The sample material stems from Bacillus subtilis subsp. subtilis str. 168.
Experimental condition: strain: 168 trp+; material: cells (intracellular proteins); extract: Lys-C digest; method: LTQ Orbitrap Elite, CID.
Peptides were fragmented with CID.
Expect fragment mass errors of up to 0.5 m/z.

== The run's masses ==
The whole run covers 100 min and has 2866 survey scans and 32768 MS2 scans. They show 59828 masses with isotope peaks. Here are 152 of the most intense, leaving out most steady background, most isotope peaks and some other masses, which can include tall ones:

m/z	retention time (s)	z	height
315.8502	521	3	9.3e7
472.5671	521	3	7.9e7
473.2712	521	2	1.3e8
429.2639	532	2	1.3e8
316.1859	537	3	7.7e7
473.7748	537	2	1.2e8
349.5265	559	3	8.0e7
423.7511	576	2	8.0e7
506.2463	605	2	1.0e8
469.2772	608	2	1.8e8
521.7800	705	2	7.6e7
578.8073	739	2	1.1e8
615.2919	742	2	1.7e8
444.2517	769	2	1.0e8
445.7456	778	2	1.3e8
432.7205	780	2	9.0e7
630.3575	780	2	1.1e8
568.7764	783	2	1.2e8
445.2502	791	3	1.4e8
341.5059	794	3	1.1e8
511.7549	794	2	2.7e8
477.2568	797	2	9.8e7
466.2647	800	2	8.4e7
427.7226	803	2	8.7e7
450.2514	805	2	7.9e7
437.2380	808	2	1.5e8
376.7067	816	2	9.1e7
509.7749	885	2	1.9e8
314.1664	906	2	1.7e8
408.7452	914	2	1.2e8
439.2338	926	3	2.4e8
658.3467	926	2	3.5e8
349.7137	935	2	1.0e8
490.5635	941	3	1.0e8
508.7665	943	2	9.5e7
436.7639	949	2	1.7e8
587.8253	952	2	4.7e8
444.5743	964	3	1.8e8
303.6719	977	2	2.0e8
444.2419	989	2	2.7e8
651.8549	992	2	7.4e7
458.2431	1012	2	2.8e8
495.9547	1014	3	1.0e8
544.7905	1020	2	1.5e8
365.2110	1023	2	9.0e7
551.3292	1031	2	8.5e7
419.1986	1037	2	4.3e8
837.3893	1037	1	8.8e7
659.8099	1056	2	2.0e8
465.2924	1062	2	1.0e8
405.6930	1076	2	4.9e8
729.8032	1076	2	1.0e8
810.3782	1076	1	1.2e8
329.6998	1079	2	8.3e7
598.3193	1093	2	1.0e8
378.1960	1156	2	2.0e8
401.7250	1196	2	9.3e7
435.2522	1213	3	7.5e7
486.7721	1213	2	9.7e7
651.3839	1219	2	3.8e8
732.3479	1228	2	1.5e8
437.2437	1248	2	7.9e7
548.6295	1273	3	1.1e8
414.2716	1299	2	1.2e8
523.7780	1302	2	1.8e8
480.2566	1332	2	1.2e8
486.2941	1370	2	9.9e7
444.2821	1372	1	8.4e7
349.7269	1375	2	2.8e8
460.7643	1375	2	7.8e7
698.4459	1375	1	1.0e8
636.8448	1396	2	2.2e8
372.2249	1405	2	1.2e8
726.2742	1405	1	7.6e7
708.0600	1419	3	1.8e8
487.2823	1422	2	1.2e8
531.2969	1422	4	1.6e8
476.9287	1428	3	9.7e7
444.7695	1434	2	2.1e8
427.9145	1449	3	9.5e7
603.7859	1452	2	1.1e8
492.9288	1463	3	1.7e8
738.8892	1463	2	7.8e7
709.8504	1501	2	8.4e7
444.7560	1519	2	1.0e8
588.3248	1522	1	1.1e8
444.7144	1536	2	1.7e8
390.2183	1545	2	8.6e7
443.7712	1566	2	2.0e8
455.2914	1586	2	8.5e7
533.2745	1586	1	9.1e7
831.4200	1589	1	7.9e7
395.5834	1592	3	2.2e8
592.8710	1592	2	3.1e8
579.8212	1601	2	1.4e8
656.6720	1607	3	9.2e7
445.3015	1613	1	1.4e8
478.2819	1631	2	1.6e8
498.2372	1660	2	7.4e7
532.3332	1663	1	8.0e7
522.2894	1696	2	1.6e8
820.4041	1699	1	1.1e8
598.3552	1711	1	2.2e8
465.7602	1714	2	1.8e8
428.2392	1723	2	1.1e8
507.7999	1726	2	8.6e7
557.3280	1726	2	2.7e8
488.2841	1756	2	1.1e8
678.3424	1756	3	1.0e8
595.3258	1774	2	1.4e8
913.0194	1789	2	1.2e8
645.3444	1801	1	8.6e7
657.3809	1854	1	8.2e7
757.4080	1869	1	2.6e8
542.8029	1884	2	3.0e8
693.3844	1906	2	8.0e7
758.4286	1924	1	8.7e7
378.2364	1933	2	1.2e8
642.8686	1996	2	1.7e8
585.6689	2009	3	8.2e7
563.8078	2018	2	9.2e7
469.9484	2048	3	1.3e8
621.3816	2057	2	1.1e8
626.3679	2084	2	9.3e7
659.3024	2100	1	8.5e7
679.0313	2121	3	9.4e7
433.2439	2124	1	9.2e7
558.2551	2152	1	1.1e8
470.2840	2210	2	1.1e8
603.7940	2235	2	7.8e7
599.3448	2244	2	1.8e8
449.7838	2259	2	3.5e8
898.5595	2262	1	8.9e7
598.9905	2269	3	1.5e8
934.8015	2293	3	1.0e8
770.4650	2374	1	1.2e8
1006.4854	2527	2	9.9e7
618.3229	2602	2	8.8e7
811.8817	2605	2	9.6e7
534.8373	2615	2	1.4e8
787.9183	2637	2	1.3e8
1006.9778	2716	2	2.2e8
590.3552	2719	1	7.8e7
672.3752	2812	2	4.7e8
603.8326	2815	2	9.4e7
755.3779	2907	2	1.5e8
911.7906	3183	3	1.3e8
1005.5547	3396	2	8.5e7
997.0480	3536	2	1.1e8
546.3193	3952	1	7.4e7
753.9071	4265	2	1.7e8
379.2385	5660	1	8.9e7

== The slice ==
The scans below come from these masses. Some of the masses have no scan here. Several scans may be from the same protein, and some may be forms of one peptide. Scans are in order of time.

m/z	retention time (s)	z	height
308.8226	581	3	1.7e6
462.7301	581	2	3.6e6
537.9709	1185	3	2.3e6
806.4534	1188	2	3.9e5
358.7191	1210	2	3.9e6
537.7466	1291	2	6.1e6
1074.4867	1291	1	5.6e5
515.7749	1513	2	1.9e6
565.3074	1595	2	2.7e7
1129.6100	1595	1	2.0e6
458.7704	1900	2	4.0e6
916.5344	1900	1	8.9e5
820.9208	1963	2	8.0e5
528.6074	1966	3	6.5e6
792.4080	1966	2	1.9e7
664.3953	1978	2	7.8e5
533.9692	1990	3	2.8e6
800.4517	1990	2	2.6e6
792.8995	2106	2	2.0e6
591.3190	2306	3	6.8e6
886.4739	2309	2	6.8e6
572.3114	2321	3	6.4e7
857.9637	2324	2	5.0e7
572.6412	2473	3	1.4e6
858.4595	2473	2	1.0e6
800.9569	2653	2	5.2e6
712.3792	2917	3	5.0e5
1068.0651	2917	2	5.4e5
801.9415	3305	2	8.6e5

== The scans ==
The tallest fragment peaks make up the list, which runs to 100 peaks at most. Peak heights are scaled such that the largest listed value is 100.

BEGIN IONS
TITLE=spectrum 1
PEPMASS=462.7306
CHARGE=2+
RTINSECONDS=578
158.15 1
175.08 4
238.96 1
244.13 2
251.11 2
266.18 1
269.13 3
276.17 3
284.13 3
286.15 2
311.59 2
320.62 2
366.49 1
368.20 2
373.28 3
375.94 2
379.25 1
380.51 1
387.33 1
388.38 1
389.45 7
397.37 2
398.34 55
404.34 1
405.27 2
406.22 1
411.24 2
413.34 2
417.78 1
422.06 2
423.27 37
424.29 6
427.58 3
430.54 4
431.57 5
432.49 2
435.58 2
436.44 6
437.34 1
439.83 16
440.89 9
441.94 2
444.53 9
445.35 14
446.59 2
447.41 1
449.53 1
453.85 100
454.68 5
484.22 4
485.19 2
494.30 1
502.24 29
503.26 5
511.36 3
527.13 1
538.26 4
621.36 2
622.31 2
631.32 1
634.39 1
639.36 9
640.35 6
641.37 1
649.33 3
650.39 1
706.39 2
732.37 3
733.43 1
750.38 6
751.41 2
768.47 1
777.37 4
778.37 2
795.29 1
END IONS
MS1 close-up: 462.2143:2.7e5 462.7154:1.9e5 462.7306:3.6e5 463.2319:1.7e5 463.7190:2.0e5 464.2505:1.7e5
Marked peaks:
y(1) +R 175.08
y(2) +T 276.17
y(3) +F 423.27
y(4) +D 538.26
y(5) +T 639.36
y(6)^2 +R 398.34
b(2) +ER 286.15
b(4) +TD 502.24
b(5) +F 649.33
b(6) +T 750.38
y(6)-H2O 777.37
b(2)-NH3 269.13
b(4)-H2O 484.22
b(6)-H2O 732.37
parent-H2O^2 453.85
y(3)+i 424.29
b(4)+i 503.26
b(5)+i 650.39
b(6)+i 751.41
Candidate sequences:
1. ERTDFTR	0.99
Protein: General stress protein Ctc (ctc, P14194)

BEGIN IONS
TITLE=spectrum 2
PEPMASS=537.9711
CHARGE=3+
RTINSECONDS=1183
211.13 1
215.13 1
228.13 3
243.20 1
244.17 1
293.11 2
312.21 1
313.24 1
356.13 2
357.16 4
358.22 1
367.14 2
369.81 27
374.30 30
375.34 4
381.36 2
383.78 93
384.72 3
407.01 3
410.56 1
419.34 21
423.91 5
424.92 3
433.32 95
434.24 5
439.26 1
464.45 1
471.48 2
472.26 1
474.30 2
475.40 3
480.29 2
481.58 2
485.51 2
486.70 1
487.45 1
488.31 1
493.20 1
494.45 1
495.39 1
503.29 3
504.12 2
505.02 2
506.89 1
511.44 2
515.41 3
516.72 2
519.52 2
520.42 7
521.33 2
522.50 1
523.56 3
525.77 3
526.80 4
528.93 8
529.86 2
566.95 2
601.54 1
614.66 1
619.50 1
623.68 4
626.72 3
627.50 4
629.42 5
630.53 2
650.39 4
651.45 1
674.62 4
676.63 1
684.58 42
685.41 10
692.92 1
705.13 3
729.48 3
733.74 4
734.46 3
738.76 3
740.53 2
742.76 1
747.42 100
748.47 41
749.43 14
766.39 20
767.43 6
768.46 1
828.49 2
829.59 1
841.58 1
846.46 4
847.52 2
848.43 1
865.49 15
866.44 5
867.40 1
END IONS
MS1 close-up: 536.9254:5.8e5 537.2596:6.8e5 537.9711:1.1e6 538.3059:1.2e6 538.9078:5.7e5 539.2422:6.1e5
Marked peaks:
y(6) 650.39
y(7) +P 747.42
y(7)^2 374.30
y(8) +V 846.46
y(8)^2 423.91
b(2) +NI 228.13
b(6) 629.42
b(7) +H 766.39
b(7)^2 383.78
b(8) +V 865.49
b(8)^2 433.32
b(11)^2 +PGI 566.95
b(6)+i 630.53
y(6)+i 651.45
y(7)+i 748.47
b(7)+i 767.43
y(8)+i 847.52
b(8)+i 866.44
Candidate sequences:
1. NIRTSGHVPGIIYGK	0.99
Protein: General stress protein Ctc (ctc, P14194)

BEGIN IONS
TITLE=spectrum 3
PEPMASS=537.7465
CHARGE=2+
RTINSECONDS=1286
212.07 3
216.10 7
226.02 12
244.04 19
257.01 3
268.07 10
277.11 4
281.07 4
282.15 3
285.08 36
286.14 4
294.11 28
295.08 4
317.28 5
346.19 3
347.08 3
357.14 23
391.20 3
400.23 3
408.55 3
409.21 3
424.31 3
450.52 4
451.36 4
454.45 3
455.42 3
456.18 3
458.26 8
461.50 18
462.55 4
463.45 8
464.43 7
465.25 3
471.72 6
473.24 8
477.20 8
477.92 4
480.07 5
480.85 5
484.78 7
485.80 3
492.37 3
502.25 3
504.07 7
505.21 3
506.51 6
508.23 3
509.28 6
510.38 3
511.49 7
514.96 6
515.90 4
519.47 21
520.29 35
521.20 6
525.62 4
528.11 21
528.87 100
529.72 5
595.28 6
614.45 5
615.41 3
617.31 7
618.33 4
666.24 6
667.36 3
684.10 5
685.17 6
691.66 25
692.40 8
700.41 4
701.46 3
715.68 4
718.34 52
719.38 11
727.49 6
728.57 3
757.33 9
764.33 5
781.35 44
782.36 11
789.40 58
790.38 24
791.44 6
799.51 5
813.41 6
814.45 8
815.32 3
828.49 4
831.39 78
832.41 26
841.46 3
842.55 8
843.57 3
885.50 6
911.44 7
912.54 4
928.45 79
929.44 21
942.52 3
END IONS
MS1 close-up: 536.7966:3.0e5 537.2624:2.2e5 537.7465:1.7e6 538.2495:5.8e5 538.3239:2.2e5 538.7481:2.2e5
Marked peaks:
y(2) +FQ 294.11
y(3) +D 409.21
y(5) +HA 617.31
y(6) +T 718.34
y(7) +I 831.39
b(2) +NE 244.04
b(3) +I 357.14
b(4) +T 458.26
b(5) +H 595.28
b(6) +A 666.24
b(7) +D 781.35
b(8) +F 928.45
y(2)-NH3 277.11
y(7)-H2O 813.41
b(2)-H2O 226.02
b(7)-NH3 764.33
a(2) 216.10
parent-H2O^2 528.87
y(5)+i 618.33
b(6)+i 667.36
y(6)+i 719.38
b(7)+i 782.36
y(7)+i 832.41
b(8)+i 929.44
Candidate sequences:
1. NEITHADFQ	0.99
Protein: General stress protein Ctc (ctc, P14194)

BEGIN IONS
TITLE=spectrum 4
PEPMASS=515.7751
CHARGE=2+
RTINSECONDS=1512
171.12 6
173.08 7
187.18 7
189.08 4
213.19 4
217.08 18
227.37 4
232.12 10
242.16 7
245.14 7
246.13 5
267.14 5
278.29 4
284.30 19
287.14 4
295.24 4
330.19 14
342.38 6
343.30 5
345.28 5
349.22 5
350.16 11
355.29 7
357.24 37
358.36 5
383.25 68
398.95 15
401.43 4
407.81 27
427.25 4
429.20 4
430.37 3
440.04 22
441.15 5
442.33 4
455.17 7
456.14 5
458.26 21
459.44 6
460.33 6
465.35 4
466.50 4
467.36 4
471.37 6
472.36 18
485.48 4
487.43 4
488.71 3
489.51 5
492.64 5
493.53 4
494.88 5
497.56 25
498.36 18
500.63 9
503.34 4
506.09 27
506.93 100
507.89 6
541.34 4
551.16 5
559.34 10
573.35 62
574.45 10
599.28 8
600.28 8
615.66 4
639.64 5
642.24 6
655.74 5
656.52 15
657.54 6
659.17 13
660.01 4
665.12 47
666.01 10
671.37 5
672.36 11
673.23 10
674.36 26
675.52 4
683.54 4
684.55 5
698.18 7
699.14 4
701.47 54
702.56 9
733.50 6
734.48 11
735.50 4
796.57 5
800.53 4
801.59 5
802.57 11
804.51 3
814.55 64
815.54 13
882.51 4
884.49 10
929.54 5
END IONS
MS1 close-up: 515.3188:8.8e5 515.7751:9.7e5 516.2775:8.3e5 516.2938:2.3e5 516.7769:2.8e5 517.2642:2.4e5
Marked peaks:
y(3) +PLK 357.24
y(4) +D 472.36
y(5) +T 573.35
y(6) +Q 701.47
y(7) +L 814.55
y(7)^2 407.81
y(8) +D 929.54
b(2) +TD 217.08
b(3) +L 330.19
b(4) +Q 458.26
b(5) +T 559.34
b(6) +D 674.36
b(8) +PL 884.49
y(7)-H2O 796.57
y(7)-H2O^2 398.95
b(5)-H2O 541.34
a(2) 189.08
parent-H2O^2 506.93
y(3)+i 358.36
b(4)+i 459.44
y(5)+i 574.45
b(6)+i 675.52
y(6)+i 702.56
y(7)+i 815.54
Candidate sequences:
1. TDLQTDPLK	0.99
Protein: General stress protein Ctc (ctc, P14194)

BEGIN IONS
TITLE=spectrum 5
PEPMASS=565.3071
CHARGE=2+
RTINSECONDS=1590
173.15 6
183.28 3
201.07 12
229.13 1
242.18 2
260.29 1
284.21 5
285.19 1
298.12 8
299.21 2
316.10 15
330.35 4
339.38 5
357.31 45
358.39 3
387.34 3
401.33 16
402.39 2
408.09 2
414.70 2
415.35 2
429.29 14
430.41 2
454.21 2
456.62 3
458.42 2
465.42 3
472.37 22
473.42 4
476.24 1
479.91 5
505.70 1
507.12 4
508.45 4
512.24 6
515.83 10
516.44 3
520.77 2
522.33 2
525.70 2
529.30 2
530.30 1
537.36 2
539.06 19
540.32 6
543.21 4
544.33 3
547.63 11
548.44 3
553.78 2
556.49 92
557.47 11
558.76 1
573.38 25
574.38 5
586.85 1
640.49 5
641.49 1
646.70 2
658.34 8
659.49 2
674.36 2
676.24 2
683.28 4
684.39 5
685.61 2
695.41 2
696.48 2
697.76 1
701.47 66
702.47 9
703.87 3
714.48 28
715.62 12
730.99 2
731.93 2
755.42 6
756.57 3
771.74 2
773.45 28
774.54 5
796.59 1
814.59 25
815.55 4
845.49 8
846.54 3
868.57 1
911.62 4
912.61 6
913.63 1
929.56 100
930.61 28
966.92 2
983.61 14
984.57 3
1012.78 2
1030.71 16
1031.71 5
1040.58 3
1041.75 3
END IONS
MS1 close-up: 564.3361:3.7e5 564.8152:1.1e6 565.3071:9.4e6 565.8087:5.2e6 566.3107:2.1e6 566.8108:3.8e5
Compared with scan 4, this peptide measures about 99.06 Da heavier. Shared peaks include scan 4's y(3), y(4), y(5), y(6), y(7) and y(8). Shifted by that mass: that scan's b(2) to 316.10 (b(3) here), b(3) to 429.29 (b(4) here), b(5) to 658.34 (b(6) here), b(6) to 773.45 (b(7) here), b(8) to 983.61 (b(9) here).
Marked peaks:
y(3) +PLK 357.31
y(4) +D 472.37
y(5) +T 573.38
y(6) +Q 701.47
y(7) +L 814.59
y(8) +D 929.56
y(9) +T 1030.71
y(9)^2 515.83
b(2) +VT 201.07
b(3) +D 316.10
b(4) +L 429.29
b(6) +QT 658.34
b(7) +D 773.45
b(9) +PL 983.61
y(3)-H2O 339.38
y(6)-NH3 684.39
y(8)-H2O 911.62
y(8)-NH3 912.61
b(2)-H2O 183.28
b(3)-H2O 298.12
b(5)-NH3 540.32
b(6)-H2O 640.49
b(7)-H2O 755.42
a(2) 173.15
a(4) 401.33
parent-H2O^2 556.49
y(3)+i 358.39
b(4)+i 430.41
y(4)+i 473.42
y(5)+i 574.38
b(6)-H2O+i 641.49
b(6)+i 659.49
y(6)+i 702.47
b(7)-H2O+i 756.57
b(7)+i 774.54
y(7)+i 815.55
y(8)-NH3+i 913.63
y(8)+i 930.61
b(9)+i 984.57
y(9)+i 1031.71
Candidate sequences:
1. VTDLQTDPLK	0.99
Protein: General stress protein Ctc (ctc, P14194)

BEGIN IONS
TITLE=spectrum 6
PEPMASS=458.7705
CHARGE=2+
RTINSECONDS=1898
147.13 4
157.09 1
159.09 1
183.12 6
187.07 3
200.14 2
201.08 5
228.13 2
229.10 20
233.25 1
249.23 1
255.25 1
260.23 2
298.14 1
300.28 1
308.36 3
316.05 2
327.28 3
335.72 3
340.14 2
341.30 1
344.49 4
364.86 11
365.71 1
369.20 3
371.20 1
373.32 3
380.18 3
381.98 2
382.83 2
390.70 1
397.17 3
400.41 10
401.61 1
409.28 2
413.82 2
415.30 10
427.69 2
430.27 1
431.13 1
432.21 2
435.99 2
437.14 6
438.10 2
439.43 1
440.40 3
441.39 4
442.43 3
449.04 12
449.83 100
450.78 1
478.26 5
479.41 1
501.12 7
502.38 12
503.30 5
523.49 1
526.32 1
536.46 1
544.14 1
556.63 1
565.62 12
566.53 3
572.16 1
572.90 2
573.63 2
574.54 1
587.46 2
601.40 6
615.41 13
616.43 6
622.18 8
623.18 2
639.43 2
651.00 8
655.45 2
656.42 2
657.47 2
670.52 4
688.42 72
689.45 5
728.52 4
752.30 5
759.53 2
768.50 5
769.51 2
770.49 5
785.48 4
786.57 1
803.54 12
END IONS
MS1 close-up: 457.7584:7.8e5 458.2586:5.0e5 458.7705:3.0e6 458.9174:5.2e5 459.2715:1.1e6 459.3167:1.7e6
Marked peaks:
y(1) +K 147.13
y(2) +I 260.23
y(3) +L 373.32
y(4) +E 502.38
y(5) +V 601.40
y(6) +S 688.42
y(7) +D 803.54
b(2) +LD 229.10
b(4) +SV 415.30
b(6) +EL 657.47
b(7) +I 770.49
y(6)-H2O 670.52
y(7)-H2O 785.48
b(4)-H2O 397.17
a(2) 201.08
parent-H2O^2 449.83
y(4)+i 503.30
y(6)+i 689.45
y(7)-H2O+i 786.57
Candidate sequences:
1. LDSVELIK	0.99
Protein: General stress protein Ctc (ctc, P14194)

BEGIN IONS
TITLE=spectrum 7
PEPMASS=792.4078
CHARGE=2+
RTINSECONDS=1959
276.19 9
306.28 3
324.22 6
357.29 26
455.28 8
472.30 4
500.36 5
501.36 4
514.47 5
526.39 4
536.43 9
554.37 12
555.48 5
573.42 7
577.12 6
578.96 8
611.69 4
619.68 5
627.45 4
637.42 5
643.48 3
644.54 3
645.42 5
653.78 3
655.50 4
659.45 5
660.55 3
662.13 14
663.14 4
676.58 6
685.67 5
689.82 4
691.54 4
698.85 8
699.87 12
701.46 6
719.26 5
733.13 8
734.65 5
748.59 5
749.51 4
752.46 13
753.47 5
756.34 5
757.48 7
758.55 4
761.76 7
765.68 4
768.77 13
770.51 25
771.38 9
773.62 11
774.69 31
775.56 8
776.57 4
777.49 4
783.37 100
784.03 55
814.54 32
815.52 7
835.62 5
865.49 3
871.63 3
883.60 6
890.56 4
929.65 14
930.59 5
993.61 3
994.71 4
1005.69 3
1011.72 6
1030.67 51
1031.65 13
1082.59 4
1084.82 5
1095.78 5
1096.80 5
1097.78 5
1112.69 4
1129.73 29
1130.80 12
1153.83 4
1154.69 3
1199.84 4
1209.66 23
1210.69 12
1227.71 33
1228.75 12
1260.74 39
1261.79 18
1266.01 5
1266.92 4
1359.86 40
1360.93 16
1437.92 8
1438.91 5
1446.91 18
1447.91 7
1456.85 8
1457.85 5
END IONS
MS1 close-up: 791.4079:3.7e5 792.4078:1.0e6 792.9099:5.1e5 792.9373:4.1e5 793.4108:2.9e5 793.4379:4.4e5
Against scan 5, this peptide measures about 454.20 Da heavier. Recurring here: scan 5's y(3), y(4), y(5), y(6), y(7), y(8) and y(9). Shifted by that mass: scan 5's b(2) to 655.50 (b(6) here), b(3) to 770.51 (b(7) here), b(4) to 883.60 (b(8) here), b(7) to 1227.71 (b(11) here), b(9) to 1437.92 (b(13) here).
Marked peaks:
y(3) +PLK 357.29
y(4) +D 472.30
y(5) +T 573.42
y(6) +Q 701.46
y(7) +L 814.54
y(8) +D 929.65
y(9) +T 1030.67
y(10) +V 1129.73
y(11) +M 1260.74
y(12) +V 1359.86
y(13) +S 1446.91
b(3) +HSV 324.22
b(4) +M 455.28
b(5) +V 554.37
b(6) +T 655.50
b(7) +D 770.51
b(8) +L 883.60
b(9) +Q 1011.72
b(11) +TD 1227.71
b(13) +PL 1437.92
b(3)-H2O 306.28
b(5)-H2O 536.43
b(6)-H2O 637.42
b(7)-H2O 752.46
b(8)-H2O 865.49
b(9)-H2O 993.61
b(11)-H2O 1209.66
a(5) 526.39
a(6) 627.45
parent-H2O^2 783.37
b(7)-H2O+i 753.47
b(7)+i 771.38
y(7)+i 815.52
y(8)+i 930.59
y(9)+i 1031.65
y(10)+i 1130.80
b(11)+i 1228.75
y(11)+i 1261.79
y(12)+i 1360.93
b(13)+i 1438.91
y(13)+i 1447.91
Candidate sequences:
1. HSVMVTDLQTDPLK	0.99
Protein: General stress protein Ctc (ctc, P14194)

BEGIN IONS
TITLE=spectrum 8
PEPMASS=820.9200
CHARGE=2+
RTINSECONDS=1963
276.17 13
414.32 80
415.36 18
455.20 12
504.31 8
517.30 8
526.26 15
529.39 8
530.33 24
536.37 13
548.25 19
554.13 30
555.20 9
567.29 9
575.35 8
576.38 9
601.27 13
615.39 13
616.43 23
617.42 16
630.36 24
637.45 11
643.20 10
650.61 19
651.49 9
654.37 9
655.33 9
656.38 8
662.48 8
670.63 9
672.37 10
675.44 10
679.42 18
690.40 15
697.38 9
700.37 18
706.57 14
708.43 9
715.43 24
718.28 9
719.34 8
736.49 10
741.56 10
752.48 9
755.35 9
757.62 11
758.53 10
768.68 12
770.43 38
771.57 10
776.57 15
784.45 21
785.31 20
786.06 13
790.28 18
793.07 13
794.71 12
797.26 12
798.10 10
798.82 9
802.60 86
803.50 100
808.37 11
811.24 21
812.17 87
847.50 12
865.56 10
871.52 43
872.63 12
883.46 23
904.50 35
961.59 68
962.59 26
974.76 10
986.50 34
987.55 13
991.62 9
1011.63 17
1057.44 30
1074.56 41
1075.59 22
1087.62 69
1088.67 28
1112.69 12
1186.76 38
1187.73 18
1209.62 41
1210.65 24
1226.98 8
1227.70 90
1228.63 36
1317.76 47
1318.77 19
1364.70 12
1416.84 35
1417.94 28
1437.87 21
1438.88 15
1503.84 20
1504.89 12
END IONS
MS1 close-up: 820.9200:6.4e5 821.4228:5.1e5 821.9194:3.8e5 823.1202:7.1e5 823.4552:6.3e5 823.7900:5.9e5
Marked peaks: nothing assigned
Candidate sequences: none found

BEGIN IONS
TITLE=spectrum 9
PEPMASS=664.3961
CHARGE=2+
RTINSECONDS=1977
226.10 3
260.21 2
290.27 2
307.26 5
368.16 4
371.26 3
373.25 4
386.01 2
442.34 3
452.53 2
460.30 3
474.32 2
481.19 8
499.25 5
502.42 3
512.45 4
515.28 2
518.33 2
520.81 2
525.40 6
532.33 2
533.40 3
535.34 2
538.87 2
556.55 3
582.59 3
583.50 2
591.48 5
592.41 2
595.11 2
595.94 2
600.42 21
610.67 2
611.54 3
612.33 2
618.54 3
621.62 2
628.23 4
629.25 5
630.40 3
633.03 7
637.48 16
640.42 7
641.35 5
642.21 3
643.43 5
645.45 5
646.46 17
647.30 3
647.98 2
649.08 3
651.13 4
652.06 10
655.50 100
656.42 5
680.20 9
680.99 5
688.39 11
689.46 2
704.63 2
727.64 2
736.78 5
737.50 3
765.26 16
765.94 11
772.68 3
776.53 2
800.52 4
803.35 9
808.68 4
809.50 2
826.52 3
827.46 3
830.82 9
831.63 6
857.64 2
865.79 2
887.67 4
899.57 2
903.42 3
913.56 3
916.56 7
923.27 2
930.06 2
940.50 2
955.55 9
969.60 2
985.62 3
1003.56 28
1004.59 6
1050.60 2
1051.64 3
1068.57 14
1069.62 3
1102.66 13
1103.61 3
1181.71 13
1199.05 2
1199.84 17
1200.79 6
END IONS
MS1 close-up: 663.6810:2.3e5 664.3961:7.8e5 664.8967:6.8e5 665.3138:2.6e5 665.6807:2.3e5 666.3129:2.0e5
Relative to scan 6, the neutral mass is about 411.25 Da heavier. Recurring here: scan 6's y(2), y(3), y(6) and y(7). Shifted by that mass: scan 6's b(2) to 640.42 (b(6) here), b(4) to 826.52 (b(8) here), b(6) to 1068.57 (b(10) here), b(7) to 1181.71 (b(11) here).
Marked peaks:
y(2) +IK 260.21
y(3) +L 373.25
y(6) +SVE 688.39
y(7) +D 803.35
y(8) +L 916.56
y(9) +S 1003.56
y(10) +V 1102.66
y(11) +P 1199.84
y(11)^2 600.42
b(2) +KP 226.10
b(5) +VSL 525.40
b(6) +D 640.42
b(8) +SV 826.52
b(9) +E 955.55
b(10) +L 1068.57
b(11) +I 1181.71
y(8)-NH3 899.57
y(9)-H2O 985.62
b(3)-H2O 307.26
b(10)-H2O 1050.60
b(10)-NH3 1051.64
parent-H2O^2 655.50
y(6)+i 689.46
y(9)+i 1004.59
b(10)+i 1069.62
y(10)+i 1103.61
y(11)+i 1200.79
Candidate sequences:
1. KPVSLDSVELIK	0.99
Protein: General stress protein Ctc (ctc, P14194)

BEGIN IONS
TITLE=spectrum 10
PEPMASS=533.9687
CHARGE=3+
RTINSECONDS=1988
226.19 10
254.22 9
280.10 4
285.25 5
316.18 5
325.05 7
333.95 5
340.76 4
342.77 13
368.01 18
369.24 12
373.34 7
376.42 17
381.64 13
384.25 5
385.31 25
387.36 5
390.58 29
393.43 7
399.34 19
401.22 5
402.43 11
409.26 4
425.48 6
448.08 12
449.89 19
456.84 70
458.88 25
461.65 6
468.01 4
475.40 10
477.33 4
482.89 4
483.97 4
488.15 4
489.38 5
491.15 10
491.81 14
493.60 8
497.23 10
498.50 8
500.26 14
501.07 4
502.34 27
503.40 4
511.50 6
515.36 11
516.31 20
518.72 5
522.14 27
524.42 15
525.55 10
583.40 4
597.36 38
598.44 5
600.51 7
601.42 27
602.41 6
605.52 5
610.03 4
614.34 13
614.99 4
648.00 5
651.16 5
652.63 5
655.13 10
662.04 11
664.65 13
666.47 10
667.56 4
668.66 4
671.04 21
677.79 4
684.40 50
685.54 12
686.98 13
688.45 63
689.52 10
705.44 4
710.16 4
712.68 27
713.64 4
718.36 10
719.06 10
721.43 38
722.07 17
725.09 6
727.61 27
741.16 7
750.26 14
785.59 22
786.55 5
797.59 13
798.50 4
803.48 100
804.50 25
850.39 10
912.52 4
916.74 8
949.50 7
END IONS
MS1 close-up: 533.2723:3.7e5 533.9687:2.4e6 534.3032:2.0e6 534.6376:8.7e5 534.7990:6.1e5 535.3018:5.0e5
Compared with scan 9, the neutral mass is about 272.11 Da heavier. Recurring here: that scan's y(3), y(6), y(7) and y(11)^2. Moved by the same mass: that scan's b(6) to 912.52 (b(9) here).
Marked peaks:
y(3) +LIK 373.34
y(4) +E 502.34
y(5) +V 601.42
y(6) +S 688.45
y(7) +D 803.48
y(7)^2 402.43
y(8)^2 +L 458.88
y(11)^2 +PVS 600.51
y(12)^2 +K 664.65
y(13)^2 +N 721.43
y(14)^2 +G 750.26
b(4) 401.22
b(6) +PV 597.36
b(7) +S 684.40
b(7)^2 342.77
b(8)^2 +L 399.34
b(9) +D 912.52
b(9)^2 456.84
b(10)^2 +S 500.26
b(12)^2 +VE 614.34
b(13)^2 +L 671.04
b(14)^2 +I 727.61
y(5)-H2O 583.40
b(4)-NH3 384.25
b(13)-H2O^2 662.04
y(4)+i 503.40
b(6)+i 598.44
y(5)+i 602.41
b(7)+i 685.54
y(6)+i 689.52
y(7)+i 804.50
Candidate sequences:
1. TGNKPVSLDSVELIK	0.99
Protein: General stress protein Ctc (ctc, P14194)

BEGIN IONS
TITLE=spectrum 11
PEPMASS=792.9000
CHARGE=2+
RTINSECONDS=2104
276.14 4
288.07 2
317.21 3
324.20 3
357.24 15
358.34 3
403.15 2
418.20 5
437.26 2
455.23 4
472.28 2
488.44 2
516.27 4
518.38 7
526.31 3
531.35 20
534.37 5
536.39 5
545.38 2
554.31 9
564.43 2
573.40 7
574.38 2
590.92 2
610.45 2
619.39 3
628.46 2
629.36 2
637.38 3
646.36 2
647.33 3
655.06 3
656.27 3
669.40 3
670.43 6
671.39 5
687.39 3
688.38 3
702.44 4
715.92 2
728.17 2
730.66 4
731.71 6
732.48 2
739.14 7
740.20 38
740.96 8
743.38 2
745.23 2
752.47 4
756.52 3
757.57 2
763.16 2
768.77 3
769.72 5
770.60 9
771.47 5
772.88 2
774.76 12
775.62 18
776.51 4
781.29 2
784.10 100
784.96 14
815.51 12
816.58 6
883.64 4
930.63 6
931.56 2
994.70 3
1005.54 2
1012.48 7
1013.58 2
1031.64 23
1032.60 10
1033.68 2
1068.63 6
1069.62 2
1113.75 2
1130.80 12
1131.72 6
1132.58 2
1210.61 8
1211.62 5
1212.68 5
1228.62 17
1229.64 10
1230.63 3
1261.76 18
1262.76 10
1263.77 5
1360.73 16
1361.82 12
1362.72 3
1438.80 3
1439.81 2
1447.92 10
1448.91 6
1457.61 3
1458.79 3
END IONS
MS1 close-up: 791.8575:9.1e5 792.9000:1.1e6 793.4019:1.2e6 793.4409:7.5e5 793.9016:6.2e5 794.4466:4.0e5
Relative to scan 7, the neutral mass is about 0.98 Da heavier. The peaks in common include scan 7's b(3), b(5), b(7), b(8), y(3), y(4) and y(5).
Marked peaks:
y(3) +PLK 357.24
y(4) +D 472.28
y(5) +T 573.40
y(6) +Q[Deamidated] 702.44
y(7) +L 815.51
y(8) +D 930.63
y(9) +T 1031.64
y(10) +V 1130.80
y(11) +M 1261.76
y(12) +V 1360.73
y(13) +S 1447.92
b(3) +HSV 324.20
b(5) +MV 554.31
b(7) +TD 770.60
b(8) +L 883.64
b(9) +Q[Deamidated] 1012.48
b(11) +TD 1228.62
b(13) +PL 1438.80
b(4)-H2O 437.26
b(5)-H2O 536.39
b(6)-H2O 637.38
b(7)-H2O 752.47
b(11)-H2O 1210.61
a(5) 526.31
parent-H2O^2 784.10
y(3)+i 358.34
y(5)+i 574.38
b(7)+i 771.47
y(7)+i 816.58
y(8)+i 931.56
y(9)+i 1032.60
y(10)+i 1131.72
b(11)+i 1229.64
y(11)+i 1262.76
y(12)+i 1361.82
b(13)+i 1439.81
y(13)+i 1448.91
Candidate sequences:
1. HSVMVTDLQ[Deamidated]TDPLK	0.99
Protein: General stress protein Ctc (ctc, P14194)

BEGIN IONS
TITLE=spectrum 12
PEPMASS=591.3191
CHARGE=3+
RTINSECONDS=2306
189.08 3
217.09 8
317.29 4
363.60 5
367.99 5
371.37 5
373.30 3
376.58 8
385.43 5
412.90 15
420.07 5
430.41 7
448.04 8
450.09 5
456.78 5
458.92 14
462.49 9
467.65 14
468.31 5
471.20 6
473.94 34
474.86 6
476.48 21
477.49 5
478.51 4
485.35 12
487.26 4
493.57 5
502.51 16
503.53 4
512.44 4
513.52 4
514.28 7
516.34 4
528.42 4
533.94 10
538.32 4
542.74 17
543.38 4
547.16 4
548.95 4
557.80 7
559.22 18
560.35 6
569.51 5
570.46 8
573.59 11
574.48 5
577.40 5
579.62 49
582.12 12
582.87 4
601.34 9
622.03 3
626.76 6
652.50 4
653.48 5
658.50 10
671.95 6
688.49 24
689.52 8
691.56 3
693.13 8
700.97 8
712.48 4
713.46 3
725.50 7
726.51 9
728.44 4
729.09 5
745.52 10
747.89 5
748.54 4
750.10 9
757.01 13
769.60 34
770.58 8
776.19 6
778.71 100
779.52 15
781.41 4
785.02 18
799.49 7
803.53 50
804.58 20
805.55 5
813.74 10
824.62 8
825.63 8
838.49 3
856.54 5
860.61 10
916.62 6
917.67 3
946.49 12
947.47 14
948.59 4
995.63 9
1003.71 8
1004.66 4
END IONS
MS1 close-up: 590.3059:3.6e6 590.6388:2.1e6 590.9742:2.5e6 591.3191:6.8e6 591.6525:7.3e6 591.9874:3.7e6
Marked peaks: nothing assigned
Candidate sequences: no reliable match

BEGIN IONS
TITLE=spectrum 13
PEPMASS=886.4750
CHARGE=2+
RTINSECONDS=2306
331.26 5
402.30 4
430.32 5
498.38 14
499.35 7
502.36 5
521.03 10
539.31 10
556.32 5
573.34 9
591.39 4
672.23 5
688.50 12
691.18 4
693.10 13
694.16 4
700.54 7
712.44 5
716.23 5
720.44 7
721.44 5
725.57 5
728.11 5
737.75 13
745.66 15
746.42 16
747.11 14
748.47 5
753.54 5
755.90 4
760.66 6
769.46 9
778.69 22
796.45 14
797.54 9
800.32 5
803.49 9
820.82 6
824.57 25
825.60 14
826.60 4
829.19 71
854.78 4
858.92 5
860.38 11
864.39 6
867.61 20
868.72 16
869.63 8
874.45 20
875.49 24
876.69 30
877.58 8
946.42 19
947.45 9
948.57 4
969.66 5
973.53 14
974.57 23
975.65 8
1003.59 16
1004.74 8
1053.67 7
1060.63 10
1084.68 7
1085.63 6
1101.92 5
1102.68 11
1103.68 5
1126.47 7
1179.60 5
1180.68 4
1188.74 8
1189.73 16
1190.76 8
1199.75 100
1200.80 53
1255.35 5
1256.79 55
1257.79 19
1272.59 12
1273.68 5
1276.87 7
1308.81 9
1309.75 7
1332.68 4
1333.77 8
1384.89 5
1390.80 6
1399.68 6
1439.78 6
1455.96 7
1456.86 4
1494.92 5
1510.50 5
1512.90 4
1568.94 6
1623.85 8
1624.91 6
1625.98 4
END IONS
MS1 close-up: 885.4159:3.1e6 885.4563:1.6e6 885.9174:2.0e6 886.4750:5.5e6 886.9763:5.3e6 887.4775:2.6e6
Against scan 10, the neutral mass is about 172.05 Da heavier. The peaks in common include that scan's y(4), y(6) and y(7). Moved by the same mass: that scan's b(4) to 573.34 (b(5) here), b(6) to 769.46 (b(7) here).
Marked peaks:
y(4) 502.36
y(6) +SV 688.50
y(7) +D 803.49
y(9) +SL 1003.59
y(10) +V 1102.68
y(11) +P 1199.75
y(12) +K[Carbamidomethyl] 1384.89
y(12)^2 693.10
y(14)^2 +GN 778.69
y(15)^2 +T 829.19
b(5) 573.34
b(7) +PV 769.46
b(9) +SL 969.66
b(13) 1399.68
b(14) +L 1512.90
b(5)-NH3 556.32
y(9)+i 1004.74
y(10)+i 1103.68
y(11)+i 1200.80
Candidate sequences:
1. DTGNK[Carbamidomethyl]PVSLDSVELIK	0.65
2. DTGNKPVSLD[Carbamidomethyl]SVELIK	0.05
Protein: General stress protein Ctc (ctc, P14194), if the peptide is right

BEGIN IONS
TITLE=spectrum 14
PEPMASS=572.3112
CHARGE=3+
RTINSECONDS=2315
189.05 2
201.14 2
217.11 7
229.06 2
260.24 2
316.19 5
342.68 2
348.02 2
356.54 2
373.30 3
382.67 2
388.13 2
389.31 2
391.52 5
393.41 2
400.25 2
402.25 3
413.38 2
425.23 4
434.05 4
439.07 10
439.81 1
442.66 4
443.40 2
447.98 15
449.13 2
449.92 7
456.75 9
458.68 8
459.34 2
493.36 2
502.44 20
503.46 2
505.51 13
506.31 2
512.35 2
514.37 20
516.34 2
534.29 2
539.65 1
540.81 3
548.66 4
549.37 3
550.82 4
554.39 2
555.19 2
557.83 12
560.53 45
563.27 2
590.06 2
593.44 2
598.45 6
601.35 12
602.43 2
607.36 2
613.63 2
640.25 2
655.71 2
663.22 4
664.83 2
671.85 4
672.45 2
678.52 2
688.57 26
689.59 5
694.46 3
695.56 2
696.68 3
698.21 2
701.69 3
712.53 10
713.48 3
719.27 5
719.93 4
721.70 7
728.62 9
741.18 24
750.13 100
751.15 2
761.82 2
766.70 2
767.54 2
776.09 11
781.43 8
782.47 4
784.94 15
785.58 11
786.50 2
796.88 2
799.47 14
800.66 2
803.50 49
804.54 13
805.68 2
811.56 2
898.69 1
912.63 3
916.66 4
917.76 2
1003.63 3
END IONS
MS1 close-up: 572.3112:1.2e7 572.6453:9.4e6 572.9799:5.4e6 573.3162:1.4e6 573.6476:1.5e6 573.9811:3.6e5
Against scan 10, this peptide measures about 115.03 Da heavier. The peaks in common include that scan's y(3), y(4), y(5), y(6), y(7), y(8)^2 and y(14)^2. Shifted by that mass, divided by the ion's charge: scan 10's b(7) to 799.47 (b(8) here), b(8)^2 to 456.75 (b(9)^2 here), b(9)^2 to 514.37 (b(10)^2 here), b(10)^2 to 557.83 (b(11)^2 here), b(12)^2 to 671.85 (b(13)^2 here).
Marked peaks:
y(3) +LIK 373.30
y(4) +E 502.44
y(5) +V 601.35
y(6) +S 688.57
y(7) +D 803.50
y(8) +L 916.66
y(8)^2 458.68
y(9) +S 1003.63
y(14)^2 750.13
b(2) +DT 217.11
b(4) +GN 388.13
b(8) 799.47
b(9) +L 912.63
b(9)^2 456.75
b(10)^2 +D 514.37
b(11)^2 +S 557.83
b(13)^2 +VE 671.85
b(14)^2 +L 728.62
b(15)^2 +I 784.94
y(14)-H2O^2 741.18
b(7)-H2O 694.46
b(8)-H2O 781.43
b(9)-H2O^2 447.98
b(10)-H2O^2 505.51
b(15)-H2O^2 776.09
b(7) or y(13)-H2O^2 712.53
y(4)+i 503.46
y(5)+i 602.43
y(6)+i 689.59
y(7)+i 804.54
y(8)+i 917.76
Candidate sequences:
1. DTGNKPVSLDSVELIK	0.99
Protein: General stress protein Ctc (ctc, P14194)

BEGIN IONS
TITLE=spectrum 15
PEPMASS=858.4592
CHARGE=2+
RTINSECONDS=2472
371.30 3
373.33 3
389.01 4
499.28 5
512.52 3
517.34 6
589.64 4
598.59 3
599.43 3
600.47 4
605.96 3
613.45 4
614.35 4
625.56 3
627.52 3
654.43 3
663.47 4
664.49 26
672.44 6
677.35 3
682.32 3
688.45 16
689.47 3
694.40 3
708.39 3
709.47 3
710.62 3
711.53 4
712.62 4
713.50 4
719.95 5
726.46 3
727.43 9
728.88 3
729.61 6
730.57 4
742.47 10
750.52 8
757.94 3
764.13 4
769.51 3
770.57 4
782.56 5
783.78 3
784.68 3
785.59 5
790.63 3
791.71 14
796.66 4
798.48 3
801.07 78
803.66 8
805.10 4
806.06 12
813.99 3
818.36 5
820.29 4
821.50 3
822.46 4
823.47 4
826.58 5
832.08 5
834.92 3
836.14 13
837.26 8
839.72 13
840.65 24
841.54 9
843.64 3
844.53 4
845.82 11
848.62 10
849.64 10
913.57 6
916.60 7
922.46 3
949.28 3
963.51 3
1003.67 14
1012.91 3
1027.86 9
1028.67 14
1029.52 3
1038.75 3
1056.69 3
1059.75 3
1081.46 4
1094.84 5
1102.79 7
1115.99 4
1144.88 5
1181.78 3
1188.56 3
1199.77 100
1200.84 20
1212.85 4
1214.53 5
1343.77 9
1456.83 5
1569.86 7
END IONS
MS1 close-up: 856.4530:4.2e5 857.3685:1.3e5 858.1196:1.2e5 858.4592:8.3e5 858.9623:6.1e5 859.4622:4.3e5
Relative to scan 14, this peptide measures about 0.99 Da heavier. Recurring here: that scan's y(3), y(6), y(7), y(8) and y(9).
Marked peaks:
y(3) +LIK 373.33
y(6) +SVE 688.45
y(7) +D 803.66
y(8) +L 916.60
y(9) +S 1003.67
y(10) +V 1102.79
y(11) +P 1199.77
y(12)^2 +K 664.49
y(15)^2 +TGN[Deamidated] 801.07
b(5) 517.34
b(6) +P 614.35
b(7) +V 713.50
b(9) +SL 913.57
b(10) +D 1028.67
b(13) +SVE 1343.77
b(14) +L 1456.83
b(15) +I 1569.86
y(11)-H2O 1181.78
b(4)-H2O 371.30
b(5)-H2O 499.28
b(8)-H2O 782.56
parent-H2O^2 849.64
y(6)+i 689.47
b(10)+i 1029.52
y(11)+i 1200.84
Candidate sequences:
1. DTGN[Deamidated]KPVSLDSVELIK	0.98
Protein: General stress protein Ctc (ctc, P14194)

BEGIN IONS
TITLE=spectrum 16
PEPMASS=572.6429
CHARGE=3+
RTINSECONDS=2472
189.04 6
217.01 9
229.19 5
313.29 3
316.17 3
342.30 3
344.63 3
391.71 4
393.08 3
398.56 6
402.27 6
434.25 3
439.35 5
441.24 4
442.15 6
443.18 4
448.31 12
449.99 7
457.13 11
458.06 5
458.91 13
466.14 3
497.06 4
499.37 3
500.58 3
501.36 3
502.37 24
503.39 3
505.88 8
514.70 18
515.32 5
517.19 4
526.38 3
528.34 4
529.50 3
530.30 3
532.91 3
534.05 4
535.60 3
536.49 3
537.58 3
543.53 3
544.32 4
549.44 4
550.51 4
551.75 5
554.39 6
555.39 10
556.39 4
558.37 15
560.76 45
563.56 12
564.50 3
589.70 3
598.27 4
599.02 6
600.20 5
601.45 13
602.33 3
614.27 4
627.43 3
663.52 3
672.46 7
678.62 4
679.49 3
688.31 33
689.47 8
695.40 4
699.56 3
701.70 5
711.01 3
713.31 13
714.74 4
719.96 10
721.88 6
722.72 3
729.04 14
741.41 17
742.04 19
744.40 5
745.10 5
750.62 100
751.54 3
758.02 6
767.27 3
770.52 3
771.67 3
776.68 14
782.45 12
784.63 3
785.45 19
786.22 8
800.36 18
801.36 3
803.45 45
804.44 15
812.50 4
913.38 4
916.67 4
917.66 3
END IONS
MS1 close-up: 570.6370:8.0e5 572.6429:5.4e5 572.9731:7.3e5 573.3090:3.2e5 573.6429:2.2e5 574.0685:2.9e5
Same neutral mass as scan 15, at another charge and at about the same time. Recurring here: scan 15's b(5), b(6), b(7), b(9), y(6) and y(7).
Marked peaks:
y(5) 601.45
y(6) +S 688.31
y(7) +D 803.45
y(8)^2 +L 458.91
y(14)^2 750.62
b(2) +DT 217.01
b(5) +GN[Deamidated]K 517.19
b(6) +P 614.27
b(7) +V 713.31
b(8) +S 800.36
b(9) +L 913.38
b(9)^2 457.13
b(10)^2 +D 514.70
b(11)^2 +S 558.37
b(14)^2 +VEL 729.04
y(14)-H2O^2 741.41
b(8)-H2O 782.45
b(9)-H2O^2 448.31
b(14)-H2O^2 719.96
b(15)-H2O^2 776.68
y(4) or y(9)^2 502.37
b(15)^2 or y(7)-H2O 785.45
y(5)+i 602.33
y(6)+i 689.47
b(8)+i 801.36
y(7)+i 804.44
Candidate sequences:
1. DTGN[Deamidated]KPVSLDSVELIK	0.98
Protein: General stress protein Ctc (ctc, P14194)

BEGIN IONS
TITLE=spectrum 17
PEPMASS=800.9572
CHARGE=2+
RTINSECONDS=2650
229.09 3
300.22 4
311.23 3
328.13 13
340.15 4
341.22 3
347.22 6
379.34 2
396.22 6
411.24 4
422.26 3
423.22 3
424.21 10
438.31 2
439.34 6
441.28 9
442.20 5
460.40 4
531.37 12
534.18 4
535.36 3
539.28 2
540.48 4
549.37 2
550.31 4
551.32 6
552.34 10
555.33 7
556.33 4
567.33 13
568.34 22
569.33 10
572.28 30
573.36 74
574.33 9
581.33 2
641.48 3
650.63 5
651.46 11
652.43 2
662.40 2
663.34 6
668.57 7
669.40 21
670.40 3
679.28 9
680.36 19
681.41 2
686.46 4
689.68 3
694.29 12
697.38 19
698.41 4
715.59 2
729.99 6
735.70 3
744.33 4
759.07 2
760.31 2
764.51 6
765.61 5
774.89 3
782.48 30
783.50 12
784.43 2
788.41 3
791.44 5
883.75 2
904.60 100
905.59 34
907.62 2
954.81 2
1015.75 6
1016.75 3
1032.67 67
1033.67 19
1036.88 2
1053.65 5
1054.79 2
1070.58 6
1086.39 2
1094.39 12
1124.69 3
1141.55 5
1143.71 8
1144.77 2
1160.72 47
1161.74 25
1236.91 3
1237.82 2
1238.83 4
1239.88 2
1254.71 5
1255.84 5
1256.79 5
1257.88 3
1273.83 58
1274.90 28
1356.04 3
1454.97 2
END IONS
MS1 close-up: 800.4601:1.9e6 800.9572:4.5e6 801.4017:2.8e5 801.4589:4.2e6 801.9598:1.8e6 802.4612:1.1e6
Marked peaks:
y(3) +TVK 347.22
y(4) +L 460.40
y(5) +A 531.37
y(6) +Y 694.29
y(8) +PL 904.60
y(9) +Q 1032.67
y(10) +Q 1160.72
y(11) +L 1273.83
b(3) +NGG 229.09
b(4) +V 328.13
b(5) +L 441.28
b(6) +Q 569.33
b(7) +Q 697.38
b(9) +PL 907.62
b(10) +Y 1070.58
b(11) +A 1141.55
b(12) +L 1254.71
b(14) +TV 1454.97
y(10)-NH3 1143.71
b(4)-NH3 311.23
b(5)-H2O 423.22
b(5)-NH3 424.21
b(6)-H2O 551.32
b(6)-NH3 552.34
b(7)-H2O 679.28
b(7)-NH3 680.36
b(10)-NH3 1053.65
b(11)-NH3 1124.69
a(4) 300.22
a(7) 669.40
b(7)-NH3+i 681.41
b(7)+i 698.41
y(8)+i 905.59
y(9)+i 1033.67
b(10)-NH3+i 1054.79
y(10)-NH3+i 1144.77
y(10)+i 1161.74
y(11)+i 1274.90
Candidate sequences:
1. NGGVLQQPLYALTVK	0.99
Protein: General stress protein Ctc (ctc, P14194)

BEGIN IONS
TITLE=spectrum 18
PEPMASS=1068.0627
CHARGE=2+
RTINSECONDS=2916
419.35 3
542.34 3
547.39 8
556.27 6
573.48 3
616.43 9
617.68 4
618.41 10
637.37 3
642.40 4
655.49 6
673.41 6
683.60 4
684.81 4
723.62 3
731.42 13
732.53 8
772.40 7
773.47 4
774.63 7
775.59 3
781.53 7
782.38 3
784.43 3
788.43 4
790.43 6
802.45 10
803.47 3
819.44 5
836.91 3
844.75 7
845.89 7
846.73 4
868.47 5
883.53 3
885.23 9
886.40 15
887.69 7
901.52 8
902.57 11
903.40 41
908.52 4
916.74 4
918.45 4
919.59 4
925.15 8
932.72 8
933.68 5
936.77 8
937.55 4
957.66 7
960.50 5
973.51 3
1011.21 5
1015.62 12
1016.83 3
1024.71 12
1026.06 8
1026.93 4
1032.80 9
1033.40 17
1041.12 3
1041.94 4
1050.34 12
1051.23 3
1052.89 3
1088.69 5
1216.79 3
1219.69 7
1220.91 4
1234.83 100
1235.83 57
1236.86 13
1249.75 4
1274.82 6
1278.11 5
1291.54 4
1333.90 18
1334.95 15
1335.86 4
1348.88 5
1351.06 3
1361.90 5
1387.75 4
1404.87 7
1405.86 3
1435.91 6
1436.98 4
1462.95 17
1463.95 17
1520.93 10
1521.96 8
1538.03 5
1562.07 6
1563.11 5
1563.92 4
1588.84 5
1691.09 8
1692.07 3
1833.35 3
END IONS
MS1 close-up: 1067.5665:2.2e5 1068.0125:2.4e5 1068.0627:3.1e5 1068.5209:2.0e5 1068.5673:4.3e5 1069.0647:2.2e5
Marked peaks:
y(6) 616.43
y(8) +TG 774.63
y(9) +L 887.69
y(10) +H 1024.71
y(12) +PI 1234.83
y(13) +V 1333.90
y(14) +E 1462.95
y(15) +V 1562.07
y(15)^2 781.53
y(16) +E 1691.09
y(17)^2 +I 902.57
b(7) 802.45
b(8) +V 901.52
b(12) 1361.90
y(12)-H2O 1216.79
y(19)-H2O^2 1015.62
b(5)-H2O 556.27
b(7)-H2O 784.43
b(8)-H2O 883.53
y(8)+i 775.59
b(7)+i 803.47
y(12)+i 1235.83
y(13)+i 1334.95
y(14)+i 1463.95
y(15)+i 1563.11
y(16)+i 1692.07
Candidate sequences:
1. SEDIEVEVPIHLTGEAIGVK	0.99
Protein: General stress protein Ctc (ctc, P14194)

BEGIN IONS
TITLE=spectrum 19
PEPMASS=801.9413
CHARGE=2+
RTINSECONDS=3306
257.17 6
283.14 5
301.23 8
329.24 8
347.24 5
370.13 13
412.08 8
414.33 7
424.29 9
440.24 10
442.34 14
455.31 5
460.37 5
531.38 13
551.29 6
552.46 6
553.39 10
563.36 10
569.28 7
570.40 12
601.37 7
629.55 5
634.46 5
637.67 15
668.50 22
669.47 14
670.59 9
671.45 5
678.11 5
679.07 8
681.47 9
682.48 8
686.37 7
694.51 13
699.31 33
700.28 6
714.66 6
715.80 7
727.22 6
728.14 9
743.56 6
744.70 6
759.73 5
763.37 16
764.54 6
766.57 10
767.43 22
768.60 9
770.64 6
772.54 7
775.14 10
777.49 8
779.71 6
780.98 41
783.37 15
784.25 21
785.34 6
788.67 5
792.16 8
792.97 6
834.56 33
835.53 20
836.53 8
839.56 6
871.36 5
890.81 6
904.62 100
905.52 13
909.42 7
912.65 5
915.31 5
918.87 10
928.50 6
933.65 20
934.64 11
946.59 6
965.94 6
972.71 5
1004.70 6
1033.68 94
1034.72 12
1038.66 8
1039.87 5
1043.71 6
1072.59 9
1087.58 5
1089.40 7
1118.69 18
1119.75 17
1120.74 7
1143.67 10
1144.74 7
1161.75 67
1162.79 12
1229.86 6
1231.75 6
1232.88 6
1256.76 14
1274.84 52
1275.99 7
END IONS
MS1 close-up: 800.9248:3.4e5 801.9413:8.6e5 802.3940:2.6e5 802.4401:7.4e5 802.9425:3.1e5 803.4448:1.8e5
Against scan 17, this peptide measures about 1.97 Da heavier. The peaks in common include scan 17's y(3), y(4), y(5), y(6) and y(8).
Marked peaks:
y(3) +TVK 347.24
y(4) +L 460.37
y(5) +A 531.38
y(6) +Y 694.51
y(8) +PL 904.62
y(9) +Q[Deamidated] 1033.68
y(10) +Q 1161.75
y(11) +L 1274.84
b(4) 329.24
b(5) +L 442.34
b(6) +Q 570.40
b(7) +Q[Deamidated] 699.31
b(10) +PLY 1072.59
b(11) +A 1143.67
b(12) +L 1256.76
b(5)-H2O 424.29
b(6)-H2O 552.46
b(6)-NH3 553.39
b(7)-H2O 681.47
a(4) 301.23
a(5) 414.33
b(7)+i 700.28
y(8)+i 905.52
y(9)+i 1034.72
y(10)+i 1162.79
y(11)+i 1275.99
Candidate sequences:
1. N[Deamidated]GGVLQQ[Deamidated]PLYALTVK	0.95
Protein: General stress protein Ctc (ctc, P14194)

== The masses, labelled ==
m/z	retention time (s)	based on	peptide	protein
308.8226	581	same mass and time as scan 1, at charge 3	ERTDFTR	ctc
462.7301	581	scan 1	ERTDFTR	ctc
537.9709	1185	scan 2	NIRTSGHVPGIIYGK	ctc
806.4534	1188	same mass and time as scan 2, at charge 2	NIRTSGHVPGIIYGK	ctc
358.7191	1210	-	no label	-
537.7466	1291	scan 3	NEITHADFQ	ctc
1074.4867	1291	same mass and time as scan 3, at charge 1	NEITHADFQ	ctc
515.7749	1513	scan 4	TDLQTDPLK	ctc
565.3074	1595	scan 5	VTDLQTDPLK	ctc
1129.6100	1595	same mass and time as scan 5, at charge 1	VTDLQTDPLK	ctc
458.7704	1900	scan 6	LDSVELIK	ctc
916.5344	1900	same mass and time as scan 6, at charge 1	LDSVELIK	ctc
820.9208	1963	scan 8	no label	-
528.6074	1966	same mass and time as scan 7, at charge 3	HSVMVTDLQTDPLK	ctc
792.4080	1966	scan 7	HSVMVTDLQTDPLK	ctc
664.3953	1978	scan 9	KPVSLDSVELIK	ctc
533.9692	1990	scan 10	TGNKPVSLDSVELIK	ctc
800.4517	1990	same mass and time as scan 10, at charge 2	TGNKPVSLDSVELIK	ctc
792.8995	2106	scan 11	HSVMVTDLQ[Deamidated]TDPLK	ctc
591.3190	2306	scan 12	no label	-
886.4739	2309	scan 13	DTGNK[Carbamidomethyl]PVSLDSVELIK (uncertain)	ctc, if the peptide is right
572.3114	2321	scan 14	DTGNKPVSLDSVELIK	ctc
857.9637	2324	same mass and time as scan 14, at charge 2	DTGNKPVSLDSVELIK	ctc
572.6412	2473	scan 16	DTGN[Deamidated]KPVSLDSVELIK	ctc
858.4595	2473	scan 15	DTGN[Deamidated]KPVSLDSVELIK	ctc
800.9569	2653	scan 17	NGGVLQQPLYALTVK	ctc
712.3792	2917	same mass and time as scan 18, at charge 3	SEDIEVEVPIHLTGEAIGVK	ctc
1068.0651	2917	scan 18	SEDIEVEVPIHLTGEAIGVK	ctc
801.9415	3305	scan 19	N[Deamidated]GGVLQQ[Deamidated]PLYALTVK	ctc

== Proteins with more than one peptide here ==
- Scans 1, 2, 3, 4, 5, 6, 7, 9, 10, 11, 14, 15, 16, 17, 18 and 19: 12 peptides of General stress protein Ctc (ctc, P14194). These scans cover residues 8-14, 19-49, 69-91 and 96-130 of its 204 residues. Scan 13 may belong here too.